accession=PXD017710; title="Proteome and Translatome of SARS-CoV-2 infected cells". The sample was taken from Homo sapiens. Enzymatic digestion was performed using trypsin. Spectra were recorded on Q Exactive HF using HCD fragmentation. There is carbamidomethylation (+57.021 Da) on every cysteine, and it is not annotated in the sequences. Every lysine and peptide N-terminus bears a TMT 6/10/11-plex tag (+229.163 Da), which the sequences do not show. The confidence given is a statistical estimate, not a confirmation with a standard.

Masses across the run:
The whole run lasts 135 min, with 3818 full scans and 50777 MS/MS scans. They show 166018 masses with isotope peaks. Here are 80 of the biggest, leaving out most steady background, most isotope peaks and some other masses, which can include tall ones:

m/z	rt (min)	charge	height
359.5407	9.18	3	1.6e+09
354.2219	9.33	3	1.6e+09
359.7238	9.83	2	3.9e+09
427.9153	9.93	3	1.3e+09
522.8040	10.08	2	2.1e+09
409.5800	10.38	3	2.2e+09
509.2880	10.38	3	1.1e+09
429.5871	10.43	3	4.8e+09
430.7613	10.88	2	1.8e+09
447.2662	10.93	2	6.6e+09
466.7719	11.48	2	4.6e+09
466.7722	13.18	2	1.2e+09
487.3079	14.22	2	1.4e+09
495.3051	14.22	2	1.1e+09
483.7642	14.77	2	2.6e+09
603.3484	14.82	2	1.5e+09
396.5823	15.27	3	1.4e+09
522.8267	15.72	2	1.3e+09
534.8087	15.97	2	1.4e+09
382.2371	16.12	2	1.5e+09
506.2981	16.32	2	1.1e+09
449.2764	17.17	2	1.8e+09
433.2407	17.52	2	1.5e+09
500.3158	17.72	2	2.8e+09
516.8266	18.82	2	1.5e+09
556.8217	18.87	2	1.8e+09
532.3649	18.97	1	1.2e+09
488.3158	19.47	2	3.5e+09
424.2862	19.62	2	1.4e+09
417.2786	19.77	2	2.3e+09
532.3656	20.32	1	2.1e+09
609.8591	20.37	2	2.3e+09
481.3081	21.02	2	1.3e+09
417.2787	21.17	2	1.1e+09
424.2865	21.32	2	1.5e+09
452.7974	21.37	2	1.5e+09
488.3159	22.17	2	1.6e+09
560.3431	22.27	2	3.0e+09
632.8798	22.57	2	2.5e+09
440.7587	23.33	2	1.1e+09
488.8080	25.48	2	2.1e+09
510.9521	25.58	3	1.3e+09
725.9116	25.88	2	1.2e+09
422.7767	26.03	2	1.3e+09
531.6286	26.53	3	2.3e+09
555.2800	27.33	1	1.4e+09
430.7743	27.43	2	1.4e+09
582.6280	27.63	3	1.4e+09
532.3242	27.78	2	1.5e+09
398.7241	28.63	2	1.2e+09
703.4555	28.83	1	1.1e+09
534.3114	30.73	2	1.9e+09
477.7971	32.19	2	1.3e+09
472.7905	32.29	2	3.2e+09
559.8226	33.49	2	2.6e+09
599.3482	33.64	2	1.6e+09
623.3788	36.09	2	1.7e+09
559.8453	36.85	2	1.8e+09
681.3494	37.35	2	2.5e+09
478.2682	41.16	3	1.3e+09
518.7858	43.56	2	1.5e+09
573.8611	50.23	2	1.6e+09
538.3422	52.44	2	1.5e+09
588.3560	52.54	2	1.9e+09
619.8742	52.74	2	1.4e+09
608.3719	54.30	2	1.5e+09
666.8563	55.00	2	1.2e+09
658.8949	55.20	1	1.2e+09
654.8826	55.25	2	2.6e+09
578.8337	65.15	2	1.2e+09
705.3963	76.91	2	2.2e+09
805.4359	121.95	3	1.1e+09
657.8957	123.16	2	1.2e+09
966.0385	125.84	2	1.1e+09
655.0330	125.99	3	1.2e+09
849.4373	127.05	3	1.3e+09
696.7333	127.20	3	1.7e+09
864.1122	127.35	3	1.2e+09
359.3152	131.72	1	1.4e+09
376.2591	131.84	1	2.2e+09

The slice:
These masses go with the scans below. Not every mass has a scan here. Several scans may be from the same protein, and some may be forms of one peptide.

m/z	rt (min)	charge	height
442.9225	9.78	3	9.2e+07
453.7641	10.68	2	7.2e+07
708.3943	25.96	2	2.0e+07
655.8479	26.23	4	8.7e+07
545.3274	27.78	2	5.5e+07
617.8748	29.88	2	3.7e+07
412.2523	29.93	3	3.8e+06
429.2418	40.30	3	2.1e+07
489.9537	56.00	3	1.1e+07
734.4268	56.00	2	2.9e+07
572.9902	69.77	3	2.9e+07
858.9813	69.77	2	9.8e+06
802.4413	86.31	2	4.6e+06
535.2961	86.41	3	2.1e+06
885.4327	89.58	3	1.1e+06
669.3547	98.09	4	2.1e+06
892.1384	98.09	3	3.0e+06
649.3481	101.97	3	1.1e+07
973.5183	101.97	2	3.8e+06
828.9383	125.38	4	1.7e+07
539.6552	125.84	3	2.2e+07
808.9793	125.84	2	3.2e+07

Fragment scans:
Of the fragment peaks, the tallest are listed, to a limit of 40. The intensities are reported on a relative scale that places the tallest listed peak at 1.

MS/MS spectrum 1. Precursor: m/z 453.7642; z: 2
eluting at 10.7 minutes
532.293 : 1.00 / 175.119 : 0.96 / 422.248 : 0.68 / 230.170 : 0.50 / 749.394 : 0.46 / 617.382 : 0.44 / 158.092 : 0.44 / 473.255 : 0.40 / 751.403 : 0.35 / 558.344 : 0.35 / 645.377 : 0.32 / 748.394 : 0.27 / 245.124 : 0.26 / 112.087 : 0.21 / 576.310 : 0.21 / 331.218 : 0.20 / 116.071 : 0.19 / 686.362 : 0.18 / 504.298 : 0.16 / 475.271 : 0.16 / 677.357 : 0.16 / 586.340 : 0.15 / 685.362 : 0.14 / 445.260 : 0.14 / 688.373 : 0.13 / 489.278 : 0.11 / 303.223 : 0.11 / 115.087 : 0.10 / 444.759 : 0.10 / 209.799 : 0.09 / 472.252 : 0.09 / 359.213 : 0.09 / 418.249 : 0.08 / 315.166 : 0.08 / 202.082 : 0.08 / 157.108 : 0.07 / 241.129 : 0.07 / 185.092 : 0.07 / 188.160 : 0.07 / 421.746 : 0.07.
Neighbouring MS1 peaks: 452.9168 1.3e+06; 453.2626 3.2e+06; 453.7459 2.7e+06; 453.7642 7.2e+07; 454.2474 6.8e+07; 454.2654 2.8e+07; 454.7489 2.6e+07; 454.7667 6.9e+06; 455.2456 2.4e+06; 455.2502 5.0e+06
Assigned peaks:
175.12,y(1) +R
489.28,y(5)
576.31,y(6) +S
331.22,b(1) +T
418.25,b(2) +S
475.27,b(3) +G
532.29,b(4) +G
645.38,b(5) +L
157.11,y(1)-H2O
158.09,y(1)-NH3
245.12,y(2)-NH3
472.25,y(5)-NH3
303.22,a(1)
504.30,a(4)
617.38,a(5)
444.76,precursor-H2O++
202.08,int(SGG)
315.17,int(SGGL)
112.09,imm R-NH3
230.17,whole tag
Top candidate: TSGGLSR, 99%
Protein: Cingulin (CGN, Q9P2M7)

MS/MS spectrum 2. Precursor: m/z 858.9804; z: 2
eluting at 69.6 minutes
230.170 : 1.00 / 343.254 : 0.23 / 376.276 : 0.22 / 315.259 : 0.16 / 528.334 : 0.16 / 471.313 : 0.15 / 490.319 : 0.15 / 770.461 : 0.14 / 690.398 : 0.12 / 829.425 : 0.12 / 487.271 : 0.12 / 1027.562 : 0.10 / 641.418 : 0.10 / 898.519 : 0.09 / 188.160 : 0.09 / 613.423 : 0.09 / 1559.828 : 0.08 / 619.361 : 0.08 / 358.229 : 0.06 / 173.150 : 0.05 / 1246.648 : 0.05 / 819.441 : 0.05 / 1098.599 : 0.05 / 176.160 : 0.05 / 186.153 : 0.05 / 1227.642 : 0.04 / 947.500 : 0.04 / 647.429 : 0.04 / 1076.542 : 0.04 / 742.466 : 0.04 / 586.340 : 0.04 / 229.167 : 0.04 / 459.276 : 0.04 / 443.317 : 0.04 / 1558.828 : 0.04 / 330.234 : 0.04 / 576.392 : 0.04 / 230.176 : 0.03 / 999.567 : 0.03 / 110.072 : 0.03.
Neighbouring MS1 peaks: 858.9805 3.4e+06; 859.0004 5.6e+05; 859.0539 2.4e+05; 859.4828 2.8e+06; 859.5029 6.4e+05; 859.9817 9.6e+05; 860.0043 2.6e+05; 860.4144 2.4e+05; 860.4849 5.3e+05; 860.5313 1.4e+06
Assigned peaks:
376.28,y(1) +K
490.32,y(2) +N
619.36,y(3) +E
690.40,y(4) +A
819.44,y(5) +E
947.50,y(6) +Q
1076.54,y(7) +E
1246.65,y(9) +GL
343.25,b(1) +L
471.31,b(2) +Q
528.33,b(3) +G
641.42,b(4) +L
770.46,b(5) +E
898.52,b(6) +Q
1027.56,b(7) +E
1098.60,b(8) +A
1227.64,b(9) +E
315.26,a(1)
443.32,a(2)
613.42,a(4)
742.47,a(5)
999.57,a(7)
230.17,whole tag
Top candidate: LQGLEQEAENK, 99%
Protein: Cingulin (CGN, Q9P2M7)

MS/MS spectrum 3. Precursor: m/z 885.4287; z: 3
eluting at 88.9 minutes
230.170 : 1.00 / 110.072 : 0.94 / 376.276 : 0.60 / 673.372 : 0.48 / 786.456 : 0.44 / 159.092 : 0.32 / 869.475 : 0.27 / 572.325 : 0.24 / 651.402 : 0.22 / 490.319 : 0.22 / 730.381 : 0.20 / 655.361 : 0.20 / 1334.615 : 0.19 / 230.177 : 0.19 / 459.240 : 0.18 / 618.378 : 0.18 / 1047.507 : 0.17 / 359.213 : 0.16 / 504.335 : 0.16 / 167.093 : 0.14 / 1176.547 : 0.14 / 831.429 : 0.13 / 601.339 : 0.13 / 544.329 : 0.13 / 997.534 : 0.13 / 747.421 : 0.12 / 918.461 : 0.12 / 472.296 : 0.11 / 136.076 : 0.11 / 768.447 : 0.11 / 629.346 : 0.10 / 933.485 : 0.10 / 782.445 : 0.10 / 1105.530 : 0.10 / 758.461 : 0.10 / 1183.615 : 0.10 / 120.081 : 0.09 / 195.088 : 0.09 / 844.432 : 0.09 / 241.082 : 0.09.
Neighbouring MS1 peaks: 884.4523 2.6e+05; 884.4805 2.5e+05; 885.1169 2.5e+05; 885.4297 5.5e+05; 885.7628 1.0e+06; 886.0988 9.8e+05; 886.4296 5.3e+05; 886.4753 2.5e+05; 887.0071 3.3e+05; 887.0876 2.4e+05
Assigned peaks:
376.28,y(1) +K
504.34,y(2) +Q
651.40,y(3) +F
782.45,y(4) +M
869.48,y(5) +S
997.53,y(6) +Q
1183.62,y(7) +W
359.21,b(1) +E
472.30,b(2) +L
601.34,b(3) +E
730.38,b(4) +E
831.43,b(5) +T
918.46,b(6) +S
1047.51,b(7) +E
1176.55,b(8) +E
1334.62,b(10) +TG
167.09,int(GH-CO)
195.09,int(GH)
110.07,imm H
120.08,imm F
159.09,imm W
230.17,whole tag
Top candidate: ELEETSEETGHWQSMFQK, 99%
Protein: Cingulin (CGN, Q9P2M7)

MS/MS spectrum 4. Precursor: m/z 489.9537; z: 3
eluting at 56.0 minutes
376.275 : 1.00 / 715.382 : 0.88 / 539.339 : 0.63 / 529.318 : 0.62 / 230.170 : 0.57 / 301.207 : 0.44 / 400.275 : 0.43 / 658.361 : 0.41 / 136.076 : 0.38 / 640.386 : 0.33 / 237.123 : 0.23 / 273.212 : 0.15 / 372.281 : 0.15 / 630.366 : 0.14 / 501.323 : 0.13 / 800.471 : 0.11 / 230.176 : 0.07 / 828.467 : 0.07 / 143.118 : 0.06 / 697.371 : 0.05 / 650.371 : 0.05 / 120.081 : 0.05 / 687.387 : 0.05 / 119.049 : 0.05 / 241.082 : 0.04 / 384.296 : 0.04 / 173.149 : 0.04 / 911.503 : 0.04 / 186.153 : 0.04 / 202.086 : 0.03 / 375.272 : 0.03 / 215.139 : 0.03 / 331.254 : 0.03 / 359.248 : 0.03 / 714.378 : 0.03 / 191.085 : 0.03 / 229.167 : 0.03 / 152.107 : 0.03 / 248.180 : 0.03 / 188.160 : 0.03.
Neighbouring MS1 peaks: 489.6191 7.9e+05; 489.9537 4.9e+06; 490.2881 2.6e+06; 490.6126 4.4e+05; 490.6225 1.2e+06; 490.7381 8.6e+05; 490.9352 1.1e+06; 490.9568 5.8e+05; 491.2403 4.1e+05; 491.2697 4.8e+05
Assigned peaks:
376.28,y(1) +K
539.34,y(2) +Y
640.39,y(3) +T
301.21,b(1) +A
400.28,b(2) +V
529.32,b(3) +E
658.36,b(4) +E
715.38,b(5) +G
828.47,b(6) +L
359.25,y(1)-NH3
697.37,b(5)-H2O
911.50,b(7)-H2O
273.21,a(1)
372.28,a(2)
501.32,a(3)
630.37,a(4)
687.39,a(5)
800.47,a(6)
215.14,int(LT)
136.08,imm Y
230.17,whole tag
Top candidate: AVEEGLTYK, 99%
Protein: RRP12-like protein (RRP12, Q5JTH9)

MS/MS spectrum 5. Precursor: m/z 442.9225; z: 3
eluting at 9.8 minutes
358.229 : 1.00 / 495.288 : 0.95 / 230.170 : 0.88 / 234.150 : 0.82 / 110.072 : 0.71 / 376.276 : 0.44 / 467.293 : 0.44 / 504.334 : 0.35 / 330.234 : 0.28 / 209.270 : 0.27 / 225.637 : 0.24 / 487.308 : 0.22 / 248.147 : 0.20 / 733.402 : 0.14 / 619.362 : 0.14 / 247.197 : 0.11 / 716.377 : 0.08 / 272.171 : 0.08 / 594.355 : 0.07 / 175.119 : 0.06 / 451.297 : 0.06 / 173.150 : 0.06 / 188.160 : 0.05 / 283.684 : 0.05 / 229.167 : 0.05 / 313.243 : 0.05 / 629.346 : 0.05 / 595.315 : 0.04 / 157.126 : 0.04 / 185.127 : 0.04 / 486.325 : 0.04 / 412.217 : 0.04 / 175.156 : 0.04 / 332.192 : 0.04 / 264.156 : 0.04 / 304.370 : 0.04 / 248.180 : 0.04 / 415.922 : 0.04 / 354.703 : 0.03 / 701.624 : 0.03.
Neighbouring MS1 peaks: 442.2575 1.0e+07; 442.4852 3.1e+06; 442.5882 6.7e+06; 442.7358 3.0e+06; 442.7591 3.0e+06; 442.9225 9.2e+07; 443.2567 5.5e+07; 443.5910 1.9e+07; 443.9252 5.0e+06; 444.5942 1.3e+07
Assigned peaks:
376.28,y(1) +K
504.33,y(2) +Q
619.36,y(3) +D
733.40,y(4) +N
358.23,b(1) +Q
495.29,b(2) +H
248.15,b(2)++
594.36,b(3) +V
354.70,b(4)++ +N
412.22,b(5)++ +D
486.33,y(2)-H2O
487.31,y(2)-NH3
716.38,y(4)-NH3
330.23,a(1)
467.29,a(2)
110.07,imm H
230.17,whole tag
Top candidate: QHVNDQK, 99%
Protein: Cingulin (CGN, Q9P2M7)

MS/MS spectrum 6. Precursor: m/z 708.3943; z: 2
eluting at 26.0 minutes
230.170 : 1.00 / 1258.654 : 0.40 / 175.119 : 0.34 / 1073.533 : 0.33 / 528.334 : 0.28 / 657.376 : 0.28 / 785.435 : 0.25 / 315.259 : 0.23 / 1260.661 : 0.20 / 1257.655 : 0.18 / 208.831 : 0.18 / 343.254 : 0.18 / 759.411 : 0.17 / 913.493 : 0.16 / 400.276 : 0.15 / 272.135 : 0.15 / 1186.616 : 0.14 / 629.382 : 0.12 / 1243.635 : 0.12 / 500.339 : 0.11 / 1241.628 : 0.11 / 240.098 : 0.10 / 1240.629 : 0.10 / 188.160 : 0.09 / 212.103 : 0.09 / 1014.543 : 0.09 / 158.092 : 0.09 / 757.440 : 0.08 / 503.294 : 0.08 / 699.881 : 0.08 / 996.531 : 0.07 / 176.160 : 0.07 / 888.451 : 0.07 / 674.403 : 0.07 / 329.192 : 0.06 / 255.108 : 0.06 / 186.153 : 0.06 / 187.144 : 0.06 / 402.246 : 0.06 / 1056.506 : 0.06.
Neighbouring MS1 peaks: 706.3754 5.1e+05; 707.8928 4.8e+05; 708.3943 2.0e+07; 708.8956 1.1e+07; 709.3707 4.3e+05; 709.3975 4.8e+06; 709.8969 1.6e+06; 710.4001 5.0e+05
Assigned peaks:
175.12,y(1) +R
402.25,y(3) +LN
503.29,y(4) +T
759.41,y(6) +QQ
888.45,y(7) +E
1073.53,y(9) +GQ
343.25,b(1) +L
400.28,b(2) +G
528.33,b(3) +Q
657.38,b(4) +E
785.44,b(5) +Q
913.49,b(6) +Q
1014.54,b(7) +T
158.09,y(1)-NH3
272.14,y(2)-NH3
1056.51,y(9)-NH3
996.53,b(7)-H2O
315.26,a(1)
500.34,a(3)
629.38,a(4)
757.44,a(5)
699.88,precursor-NH3++
230.17,whole tag
Top candidate: LGQEQQTLNR, 99%
Protein: Cingulin (CGN, Q9P2M7)

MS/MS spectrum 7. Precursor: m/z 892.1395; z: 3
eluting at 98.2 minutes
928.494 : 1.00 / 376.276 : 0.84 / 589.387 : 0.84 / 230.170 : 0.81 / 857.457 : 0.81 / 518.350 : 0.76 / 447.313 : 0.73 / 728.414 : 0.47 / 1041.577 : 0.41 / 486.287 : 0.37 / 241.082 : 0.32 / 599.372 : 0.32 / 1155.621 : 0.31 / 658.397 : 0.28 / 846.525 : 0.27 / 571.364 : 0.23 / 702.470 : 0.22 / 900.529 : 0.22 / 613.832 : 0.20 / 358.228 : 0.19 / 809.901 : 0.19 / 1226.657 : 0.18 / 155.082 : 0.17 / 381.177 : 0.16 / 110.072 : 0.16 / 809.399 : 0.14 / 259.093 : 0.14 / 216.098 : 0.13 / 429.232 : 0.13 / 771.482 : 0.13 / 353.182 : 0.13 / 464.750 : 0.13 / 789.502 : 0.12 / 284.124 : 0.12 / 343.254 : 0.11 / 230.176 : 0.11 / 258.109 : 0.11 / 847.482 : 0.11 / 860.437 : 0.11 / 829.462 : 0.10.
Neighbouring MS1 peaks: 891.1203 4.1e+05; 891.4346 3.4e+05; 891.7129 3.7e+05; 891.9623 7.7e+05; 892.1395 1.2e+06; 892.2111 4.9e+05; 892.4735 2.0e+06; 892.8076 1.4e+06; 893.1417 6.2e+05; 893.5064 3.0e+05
Assigned peaks:
376.28,y(1) +K
447.31,y(2) +A
518.35,y(3) +A
589.39,y(4) +A
702.47,y(5) +L
789.50,y(6) +S
846.53,y(7) +G
358.23,b(1) +Q
486.29,b(2) +Q
599.37,b(3) +L
728.41,b(4) +E
857.46,b(5) +E
928.49,b(6) +A
1041.58,b(7) +L
1155.62,b(8) +N
1226.66,b(9) +A
829.46,a(5)
216.10,int(SQ)
241.08,int(EE-H2O)
258.11,int(QE)
259.09,int(EE)
230.17,whole tag
Top candidate: QQLEEALNASQEEEGSLAAAK, 99%
Protein: Cingulin (CGN, Q9P2M7)

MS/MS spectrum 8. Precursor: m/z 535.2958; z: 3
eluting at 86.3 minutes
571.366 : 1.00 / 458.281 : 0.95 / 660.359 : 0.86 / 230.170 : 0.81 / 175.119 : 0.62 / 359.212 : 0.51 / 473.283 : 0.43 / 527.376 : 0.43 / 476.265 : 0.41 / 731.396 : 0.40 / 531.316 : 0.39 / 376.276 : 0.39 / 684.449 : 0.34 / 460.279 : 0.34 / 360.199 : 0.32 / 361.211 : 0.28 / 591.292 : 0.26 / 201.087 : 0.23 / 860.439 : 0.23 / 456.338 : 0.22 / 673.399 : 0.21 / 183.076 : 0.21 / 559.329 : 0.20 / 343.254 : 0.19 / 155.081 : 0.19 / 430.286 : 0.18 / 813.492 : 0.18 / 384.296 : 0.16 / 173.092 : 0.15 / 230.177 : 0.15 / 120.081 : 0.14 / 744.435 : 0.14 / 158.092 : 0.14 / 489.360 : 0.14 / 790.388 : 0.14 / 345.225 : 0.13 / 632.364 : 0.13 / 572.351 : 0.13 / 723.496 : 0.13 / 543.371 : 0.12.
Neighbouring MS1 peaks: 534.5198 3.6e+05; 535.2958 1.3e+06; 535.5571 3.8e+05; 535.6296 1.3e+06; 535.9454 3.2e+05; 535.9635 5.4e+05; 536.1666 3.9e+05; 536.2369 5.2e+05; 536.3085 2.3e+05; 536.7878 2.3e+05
Assigned peaks:
175.12,y(1) +R
360.20,y(3) +GQ
473.28,y(4) +L
572.35,y(5) +V
673.40,y(6) +T
744.44,y(7) +A
361.21,b(1) +M
460.28,b(2) +V
531.32,b(3) +A
660.36,b(4) +E
731.40,b(5) +A
860.44,b(6) +E
158.09,y(1)-NH3
632.36,a(4)
230.17,whole tag
Top candidate: MVAEAEATVLGQR, 99%
Protein: Cingulin (CGN, Q9P2M7)

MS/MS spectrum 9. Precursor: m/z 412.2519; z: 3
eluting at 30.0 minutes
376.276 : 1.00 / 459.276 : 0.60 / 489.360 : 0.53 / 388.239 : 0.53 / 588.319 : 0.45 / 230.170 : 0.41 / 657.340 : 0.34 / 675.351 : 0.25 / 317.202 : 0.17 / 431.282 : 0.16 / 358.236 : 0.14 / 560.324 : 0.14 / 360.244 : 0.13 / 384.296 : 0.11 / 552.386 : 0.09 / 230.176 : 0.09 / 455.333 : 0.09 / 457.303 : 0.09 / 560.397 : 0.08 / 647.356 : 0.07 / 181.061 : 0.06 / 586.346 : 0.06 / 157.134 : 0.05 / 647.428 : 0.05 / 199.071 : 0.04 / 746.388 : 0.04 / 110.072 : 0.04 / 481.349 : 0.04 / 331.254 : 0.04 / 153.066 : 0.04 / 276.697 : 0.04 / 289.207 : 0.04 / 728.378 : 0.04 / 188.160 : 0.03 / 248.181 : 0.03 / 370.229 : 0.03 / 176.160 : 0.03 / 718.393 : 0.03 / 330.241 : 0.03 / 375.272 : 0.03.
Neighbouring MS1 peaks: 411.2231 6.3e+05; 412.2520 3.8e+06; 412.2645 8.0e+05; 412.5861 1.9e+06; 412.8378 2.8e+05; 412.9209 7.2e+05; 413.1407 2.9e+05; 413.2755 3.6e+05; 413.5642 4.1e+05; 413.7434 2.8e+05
Assigned peaks:
376.28,y(1) +K
489.36,y(2) +L
560.40,y(3) +A
647.43,y(4) +S
317.20,b(1) +S
388.24,b(2) +A
459.28,b(3) +A
588.32,b(4) +E
675.35,b(5) +S
746.39,b(6) +A
370.23,b(2)-H2O
657.34,b(5)-H2O
728.38,b(6)-H2O
289.21,a(1)
360.24,a(2)
431.28,a(3)
560.32,a(4)
647.36,a(5)
718.39,a(6)
230.17,whole tag
Top candidate: SAAESALK, 99%
Protein: Cingulin (CGN, Q9P2M7)

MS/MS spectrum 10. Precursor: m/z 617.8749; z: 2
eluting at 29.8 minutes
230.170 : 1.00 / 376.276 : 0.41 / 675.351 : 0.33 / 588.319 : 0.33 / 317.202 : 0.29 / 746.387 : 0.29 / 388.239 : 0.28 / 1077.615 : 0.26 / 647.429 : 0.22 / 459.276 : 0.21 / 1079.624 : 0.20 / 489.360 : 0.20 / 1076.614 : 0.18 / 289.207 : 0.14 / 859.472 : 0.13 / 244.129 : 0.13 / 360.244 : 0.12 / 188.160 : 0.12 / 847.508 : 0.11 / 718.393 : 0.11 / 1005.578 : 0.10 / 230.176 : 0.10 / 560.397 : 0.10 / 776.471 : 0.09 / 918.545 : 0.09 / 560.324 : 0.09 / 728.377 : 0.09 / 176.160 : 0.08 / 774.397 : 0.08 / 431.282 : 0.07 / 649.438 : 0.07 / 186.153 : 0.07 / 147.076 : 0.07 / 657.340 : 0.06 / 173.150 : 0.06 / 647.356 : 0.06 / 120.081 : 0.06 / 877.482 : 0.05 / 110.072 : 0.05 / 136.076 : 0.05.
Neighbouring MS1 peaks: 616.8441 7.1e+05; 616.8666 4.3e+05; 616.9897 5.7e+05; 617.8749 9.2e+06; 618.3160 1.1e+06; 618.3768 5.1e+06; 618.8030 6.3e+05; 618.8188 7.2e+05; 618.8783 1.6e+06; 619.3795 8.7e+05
Same neutral mass as scan 9, at another charge and at about the same time. The peaks in common include scan 9's b(3), b(4), b(5), b(6), y(1), y(2), y(3) and y(4).
Assigned peaks:
376.28,y(1) +K
489.36,y(2) +L
560.40,y(3) +A
647.43,y(4) +S
776.47,y(5) +E
847.51,y(6) +A
918.55,y(7) +A
317.20,b(1) +S
388.24,b(2) +A
459.28,b(3) +A
588.32,b(4) +E
675.35,b(5) +S
746.39,b(6) +A
859.47,b(7) +L
657.34,b(5)-H2O
728.38,b(6)-H2O
289.21,a(1)
360.24,a(2)
431.28,a(3)
560.32,a(4)
647.36,a(5)
718.39,a(6)
230.17,whole tag
Top candidate: SAAESALK, 99%
Protein: Cingulin (CGN, Q9P2M7)

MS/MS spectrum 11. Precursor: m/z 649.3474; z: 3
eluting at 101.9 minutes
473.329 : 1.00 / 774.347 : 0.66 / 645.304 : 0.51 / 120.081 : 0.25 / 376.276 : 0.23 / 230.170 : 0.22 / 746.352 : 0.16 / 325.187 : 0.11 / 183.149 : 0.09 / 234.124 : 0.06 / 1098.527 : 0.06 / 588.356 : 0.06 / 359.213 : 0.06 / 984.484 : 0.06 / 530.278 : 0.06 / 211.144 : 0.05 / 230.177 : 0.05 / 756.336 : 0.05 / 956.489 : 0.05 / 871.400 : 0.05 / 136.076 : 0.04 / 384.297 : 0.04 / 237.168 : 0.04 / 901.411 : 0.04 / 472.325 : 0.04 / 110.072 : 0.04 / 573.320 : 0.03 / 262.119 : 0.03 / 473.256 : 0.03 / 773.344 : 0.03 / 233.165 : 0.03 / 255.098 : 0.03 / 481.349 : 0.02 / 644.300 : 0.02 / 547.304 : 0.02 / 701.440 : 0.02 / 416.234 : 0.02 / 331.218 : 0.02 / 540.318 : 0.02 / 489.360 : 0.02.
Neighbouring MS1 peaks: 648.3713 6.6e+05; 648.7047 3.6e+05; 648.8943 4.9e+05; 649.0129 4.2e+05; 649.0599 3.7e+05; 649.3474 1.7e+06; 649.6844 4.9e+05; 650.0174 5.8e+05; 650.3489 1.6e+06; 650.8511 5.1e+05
Assigned peaks:
376.28,y(1) +K
473.33,y(2) +P
237.17,y(2)++
588.36,y(3) +D
701.44,y(4) +L
359.21,b(1) +E
416.23,b(2) +G
473.26,b(3) +G
530.28,b(4) +G
645.30,b(5) +D
774.35,b(6) +E
871.40,b(7) +P
984.48,b(8) +L
1098.53,b(9) +N
756.34,b(6)-H2O
331.22,a(1)
746.35,a(6)
956.49,a(8)
183.15,int(PL-CO)
211.14,int(PL)
234.12,int(NF-CO)
262.12,int(NF)
325.19,int(PLN)
120.08,imm F
230.17,whole tag
Top candidate: EGGGDEPLNFLDPK, 99%
Protein: RRP12-like protein (RRP12, Q5JTH9)

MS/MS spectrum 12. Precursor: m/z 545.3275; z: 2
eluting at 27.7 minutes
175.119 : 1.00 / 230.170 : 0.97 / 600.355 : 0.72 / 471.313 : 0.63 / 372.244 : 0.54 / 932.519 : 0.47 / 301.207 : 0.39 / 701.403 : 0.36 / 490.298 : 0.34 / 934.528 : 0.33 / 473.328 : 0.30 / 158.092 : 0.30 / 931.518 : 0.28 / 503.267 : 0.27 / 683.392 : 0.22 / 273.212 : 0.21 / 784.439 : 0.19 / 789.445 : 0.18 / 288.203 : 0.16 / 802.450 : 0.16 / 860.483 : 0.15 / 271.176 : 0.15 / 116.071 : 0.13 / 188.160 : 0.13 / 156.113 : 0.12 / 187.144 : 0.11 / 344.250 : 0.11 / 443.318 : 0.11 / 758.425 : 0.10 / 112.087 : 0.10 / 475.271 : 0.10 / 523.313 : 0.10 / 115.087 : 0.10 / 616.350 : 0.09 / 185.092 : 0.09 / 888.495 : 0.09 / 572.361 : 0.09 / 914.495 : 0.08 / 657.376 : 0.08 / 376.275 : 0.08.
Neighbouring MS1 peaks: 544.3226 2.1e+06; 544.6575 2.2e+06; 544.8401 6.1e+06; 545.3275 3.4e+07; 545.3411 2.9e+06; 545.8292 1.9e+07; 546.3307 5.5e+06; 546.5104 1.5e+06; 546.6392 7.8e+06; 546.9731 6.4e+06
Assigned peaks:
175.12,y(1) +R
288.20,y(2) +L
490.30,y(4) +TT
789.45,y(7) +AVE
301.21,b(1) +A
372.24,b(2) +A
471.31,b(3) +V
600.36,b(4) +E
701.40,b(5) +T
802.45,b(6) +T
158.09,y(1)-NH3
271.18,y(2)-NH3
683.39,b(5)-H2O
784.44,b(6)-H2O
273.21,a(1)
344.25,a(2)
443.32,a(3)
572.36,a(4)
112.09,imm R-NH3
230.17,whole tag
Top candidate: AAVETTLR, 99%
Protein: Cingulin (CGN, Q9P2M7)

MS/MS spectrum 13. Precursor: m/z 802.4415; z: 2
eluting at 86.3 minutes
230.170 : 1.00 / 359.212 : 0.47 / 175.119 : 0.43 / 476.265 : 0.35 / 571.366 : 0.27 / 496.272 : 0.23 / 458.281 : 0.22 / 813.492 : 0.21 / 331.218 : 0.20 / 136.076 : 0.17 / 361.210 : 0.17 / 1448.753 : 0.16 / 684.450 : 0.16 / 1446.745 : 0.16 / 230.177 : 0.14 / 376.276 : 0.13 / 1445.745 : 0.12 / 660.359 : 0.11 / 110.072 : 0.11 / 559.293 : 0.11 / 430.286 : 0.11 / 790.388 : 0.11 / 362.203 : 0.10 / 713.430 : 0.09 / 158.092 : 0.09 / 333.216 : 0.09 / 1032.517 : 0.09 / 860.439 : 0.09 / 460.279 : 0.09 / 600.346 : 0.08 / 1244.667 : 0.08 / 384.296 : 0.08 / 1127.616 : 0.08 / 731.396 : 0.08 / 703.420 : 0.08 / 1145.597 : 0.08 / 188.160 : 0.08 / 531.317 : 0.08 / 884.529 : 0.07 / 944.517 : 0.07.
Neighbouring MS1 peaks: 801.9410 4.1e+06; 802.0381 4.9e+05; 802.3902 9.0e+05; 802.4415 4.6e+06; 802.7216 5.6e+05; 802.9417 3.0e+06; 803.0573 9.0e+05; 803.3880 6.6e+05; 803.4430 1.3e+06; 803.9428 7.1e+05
The same neutral mass as scan 8, at another charge and at about the same time. Recurring here: scan 8's b(1), b(2), b(3), b(4), b(5), b(6) and y(1).
Assigned peaks:
175.12,y(1) +R
944.52,y(9)
361.21,b(1) +M
460.28,b(2) +V
531.32,b(3) +A
660.36,b(4) +E
731.40,b(5) +A
860.44,b(6) +E
1032.52,b(8) +AT
1244.67,b(10) +VL
158.09,y(1)-NH3
333.22,a(1)
230.17,whole tag
Top candidate: MVAEAEATVLGQR, 95%
Protein: Cingulin (CGN, Q9P2M7)
Likely interfering peptide: EVLLEAQDMAVR, 2+, precursor 801.94. Ions: b(2) 458.28, y(4) 476.27, b(3) 571.37, b(4) 684.45, y(7) 790.39, b(5) 813.49, b(6) 884.53, b(8) 1127.62, y(10) 1145.60

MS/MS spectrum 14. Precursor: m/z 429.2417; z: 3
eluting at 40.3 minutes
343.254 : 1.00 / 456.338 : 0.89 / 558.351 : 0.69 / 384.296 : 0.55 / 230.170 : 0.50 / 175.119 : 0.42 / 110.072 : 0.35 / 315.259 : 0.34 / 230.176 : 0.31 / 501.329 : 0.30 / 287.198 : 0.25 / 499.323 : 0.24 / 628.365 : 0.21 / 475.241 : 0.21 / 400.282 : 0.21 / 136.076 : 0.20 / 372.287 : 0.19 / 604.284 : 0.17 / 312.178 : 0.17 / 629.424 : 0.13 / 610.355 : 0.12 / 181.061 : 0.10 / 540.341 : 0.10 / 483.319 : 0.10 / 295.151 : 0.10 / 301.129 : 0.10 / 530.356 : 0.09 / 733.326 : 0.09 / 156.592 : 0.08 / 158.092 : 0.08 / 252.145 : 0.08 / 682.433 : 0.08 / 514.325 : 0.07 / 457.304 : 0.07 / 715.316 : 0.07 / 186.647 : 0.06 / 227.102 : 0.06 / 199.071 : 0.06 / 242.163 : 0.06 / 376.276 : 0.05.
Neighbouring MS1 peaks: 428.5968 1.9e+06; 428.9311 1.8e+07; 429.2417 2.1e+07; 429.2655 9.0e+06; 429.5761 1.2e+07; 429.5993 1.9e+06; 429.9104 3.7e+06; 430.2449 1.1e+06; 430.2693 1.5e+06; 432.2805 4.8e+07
Assigned peaks:
175.12,y(1) +R
312.18,y(2) +H
156.59,y(2)++
475.24,y(3) +Y
604.28,y(4) +E
733.33,y(5) +E
343.25,b(1) +L
456.34,b(2) +L
682.43,b(4) +PE
158.09,y(1)-NH3
295.15,y(2)-NH3
715.32,y(5)-H2O
315.26,a(1)
227.10,int(PE)
301.13,int(YH)
110.07,imm H
136.08,imm Y
230.17,whole tag
Top candidate: LLPEEYHR, 99%
Protein: RRP12-like protein (RRP12, Q5JTH9)

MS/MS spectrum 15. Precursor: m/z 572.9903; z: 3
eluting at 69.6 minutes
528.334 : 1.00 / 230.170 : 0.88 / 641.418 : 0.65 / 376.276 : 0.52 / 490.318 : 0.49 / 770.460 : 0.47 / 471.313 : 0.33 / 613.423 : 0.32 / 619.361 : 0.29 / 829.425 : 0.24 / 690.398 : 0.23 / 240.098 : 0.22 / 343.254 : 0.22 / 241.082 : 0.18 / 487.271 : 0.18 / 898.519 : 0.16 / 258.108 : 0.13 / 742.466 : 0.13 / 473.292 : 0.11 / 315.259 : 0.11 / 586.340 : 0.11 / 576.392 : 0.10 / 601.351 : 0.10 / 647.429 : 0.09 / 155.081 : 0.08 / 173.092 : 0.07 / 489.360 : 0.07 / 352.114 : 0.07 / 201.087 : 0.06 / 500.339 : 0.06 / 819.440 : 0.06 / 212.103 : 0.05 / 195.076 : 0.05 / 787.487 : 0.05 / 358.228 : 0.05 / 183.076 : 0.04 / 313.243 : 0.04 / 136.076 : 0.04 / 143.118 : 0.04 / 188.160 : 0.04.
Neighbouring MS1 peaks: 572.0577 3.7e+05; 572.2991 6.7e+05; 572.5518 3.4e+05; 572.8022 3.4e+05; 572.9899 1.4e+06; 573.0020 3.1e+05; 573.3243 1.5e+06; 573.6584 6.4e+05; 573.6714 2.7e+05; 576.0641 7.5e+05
The same neutral mass as scan 2, in a different charge state and at about the same time. Shared peaks include scan 2's b(4), b(5), b(6), y(1), y(2), y(3), y(4) and y(5).
Assigned peaks:
376.28,y(1) +K
490.32,y(2) +N
619.36,y(3) +E
690.40,y(4) +A
819.44,y(5) +E
343.25,b(1) +L
471.31,b(2) +Q
528.33,b(3) +G
641.42,b(4) +L
770.46,b(5) +E
898.52,b(6) +Q
473.29,y(2)-NH3
601.35,y(3)-H2O
315.26,a(1)
500.34,a(3)
613.42,a(4)
742.47,a(5)
173.09,int(EA-CO)
183.08,int(EA-H2O)
201.09,int(EA)
240.10,int(EQ-H2O)
258.11,int(EQ)
230.17,whole tag
Top candidate: LQGLEQEAENK, 99%
Protein: Cingulin (CGN, Q9P2M7)

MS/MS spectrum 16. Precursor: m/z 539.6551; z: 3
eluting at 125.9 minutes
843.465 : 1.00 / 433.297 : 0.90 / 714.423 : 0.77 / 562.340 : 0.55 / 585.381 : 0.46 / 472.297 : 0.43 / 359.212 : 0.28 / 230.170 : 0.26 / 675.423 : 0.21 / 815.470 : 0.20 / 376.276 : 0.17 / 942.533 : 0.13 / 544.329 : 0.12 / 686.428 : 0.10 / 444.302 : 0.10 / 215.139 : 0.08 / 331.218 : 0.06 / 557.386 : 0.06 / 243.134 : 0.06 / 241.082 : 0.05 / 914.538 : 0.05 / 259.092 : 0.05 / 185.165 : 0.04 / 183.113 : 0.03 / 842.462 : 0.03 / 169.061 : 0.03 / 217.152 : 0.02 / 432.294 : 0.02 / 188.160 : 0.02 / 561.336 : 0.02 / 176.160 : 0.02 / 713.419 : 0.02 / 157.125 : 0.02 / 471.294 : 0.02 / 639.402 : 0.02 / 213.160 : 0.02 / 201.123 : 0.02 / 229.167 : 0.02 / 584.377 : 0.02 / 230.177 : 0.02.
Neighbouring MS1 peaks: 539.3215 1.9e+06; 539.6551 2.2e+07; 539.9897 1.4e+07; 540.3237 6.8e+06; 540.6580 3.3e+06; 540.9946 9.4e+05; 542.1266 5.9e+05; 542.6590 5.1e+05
Assigned peaks:
376.28,y(1) +K
433.30,y(2) +G
217.15,y(2)++
562.34,y(3) +E
675.42,y(4) +L
359.21,b(1) +E
472.30,b(2) +L
585.38,b(3) +L
714.42,b(4) +E
843.47,b(5) +E
942.53,b(6) +V
544.33,y(3)-H2O
331.22,a(1)
444.30,a(2)
557.39,a(3)
686.43,a(4)
815.47,a(5)
914.54,a(6)
185.17,int(VL-CO)
213.16,int(VL)
215.14,int(LE-CO)
241.08,int(EE-H2O)
243.13,int(LE)
259.09,int(EE)
230.17,whole tag
Top candidate: ELLEEVLEGK, 99%
Protein: Cingulin (CGN, Q9P2M7)

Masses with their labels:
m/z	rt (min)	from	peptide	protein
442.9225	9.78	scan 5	QHVNDQK	CGN
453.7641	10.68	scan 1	TSGGLSR	CGN
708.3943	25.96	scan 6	LGQEQQTLNR	CGN
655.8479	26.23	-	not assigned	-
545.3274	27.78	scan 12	AAVETTLR	CGN
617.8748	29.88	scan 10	SAAESALK	CGN
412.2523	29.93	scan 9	SAAESALK	CGN
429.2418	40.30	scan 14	LLPEEYHR	RRP12
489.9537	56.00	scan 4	AVEEGLTYK	RRP12
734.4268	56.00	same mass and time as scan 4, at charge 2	AVEEGLTYK	RRP12
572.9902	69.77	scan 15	LQGLEQEAENK	CGN
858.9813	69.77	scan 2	LQGLEQEAENK	CGN
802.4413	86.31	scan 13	MVAEAEATVLGQR	CGN
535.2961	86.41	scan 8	MVAEAEATVLGQR	CGN
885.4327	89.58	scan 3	ELEETSEETGHWQSMFQK	CGN
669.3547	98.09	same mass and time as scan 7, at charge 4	QQLEEALNASQEEEGSLAAAK	CGN
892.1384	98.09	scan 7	QQLEEALNASQEEEGSLAAAK	CGN
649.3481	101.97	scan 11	EGGGDEPLNFLDPK	RRP12
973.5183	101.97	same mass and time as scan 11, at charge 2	EGGGDEPLNFLDPK	RRP12
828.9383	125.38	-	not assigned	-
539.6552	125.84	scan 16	ELLEEVLEGK	CGN
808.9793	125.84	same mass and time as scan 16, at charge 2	ELLEEVLEGK	CGN

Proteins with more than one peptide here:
- Scans 1, 2, 3, 5, 6, 7, 8, 9, 10, 12, 13, 15 and 16: 10 peptides of Cingulin (CGN, Q9P2M7). These scans cover residues 474-483, 560-577, 705-717, 719-726, 775-795, 812-821, 904-910, 943-953, 1094-1100 and 1163-1170 of its 1203 residues.
- Scans 4, 11 and 14: 3 peptides of RRP12-like protein (RRP12, Q5JTH9). These scans cover residues 474-482, 1023-1030 and 1111-1124 of its 1297 residues.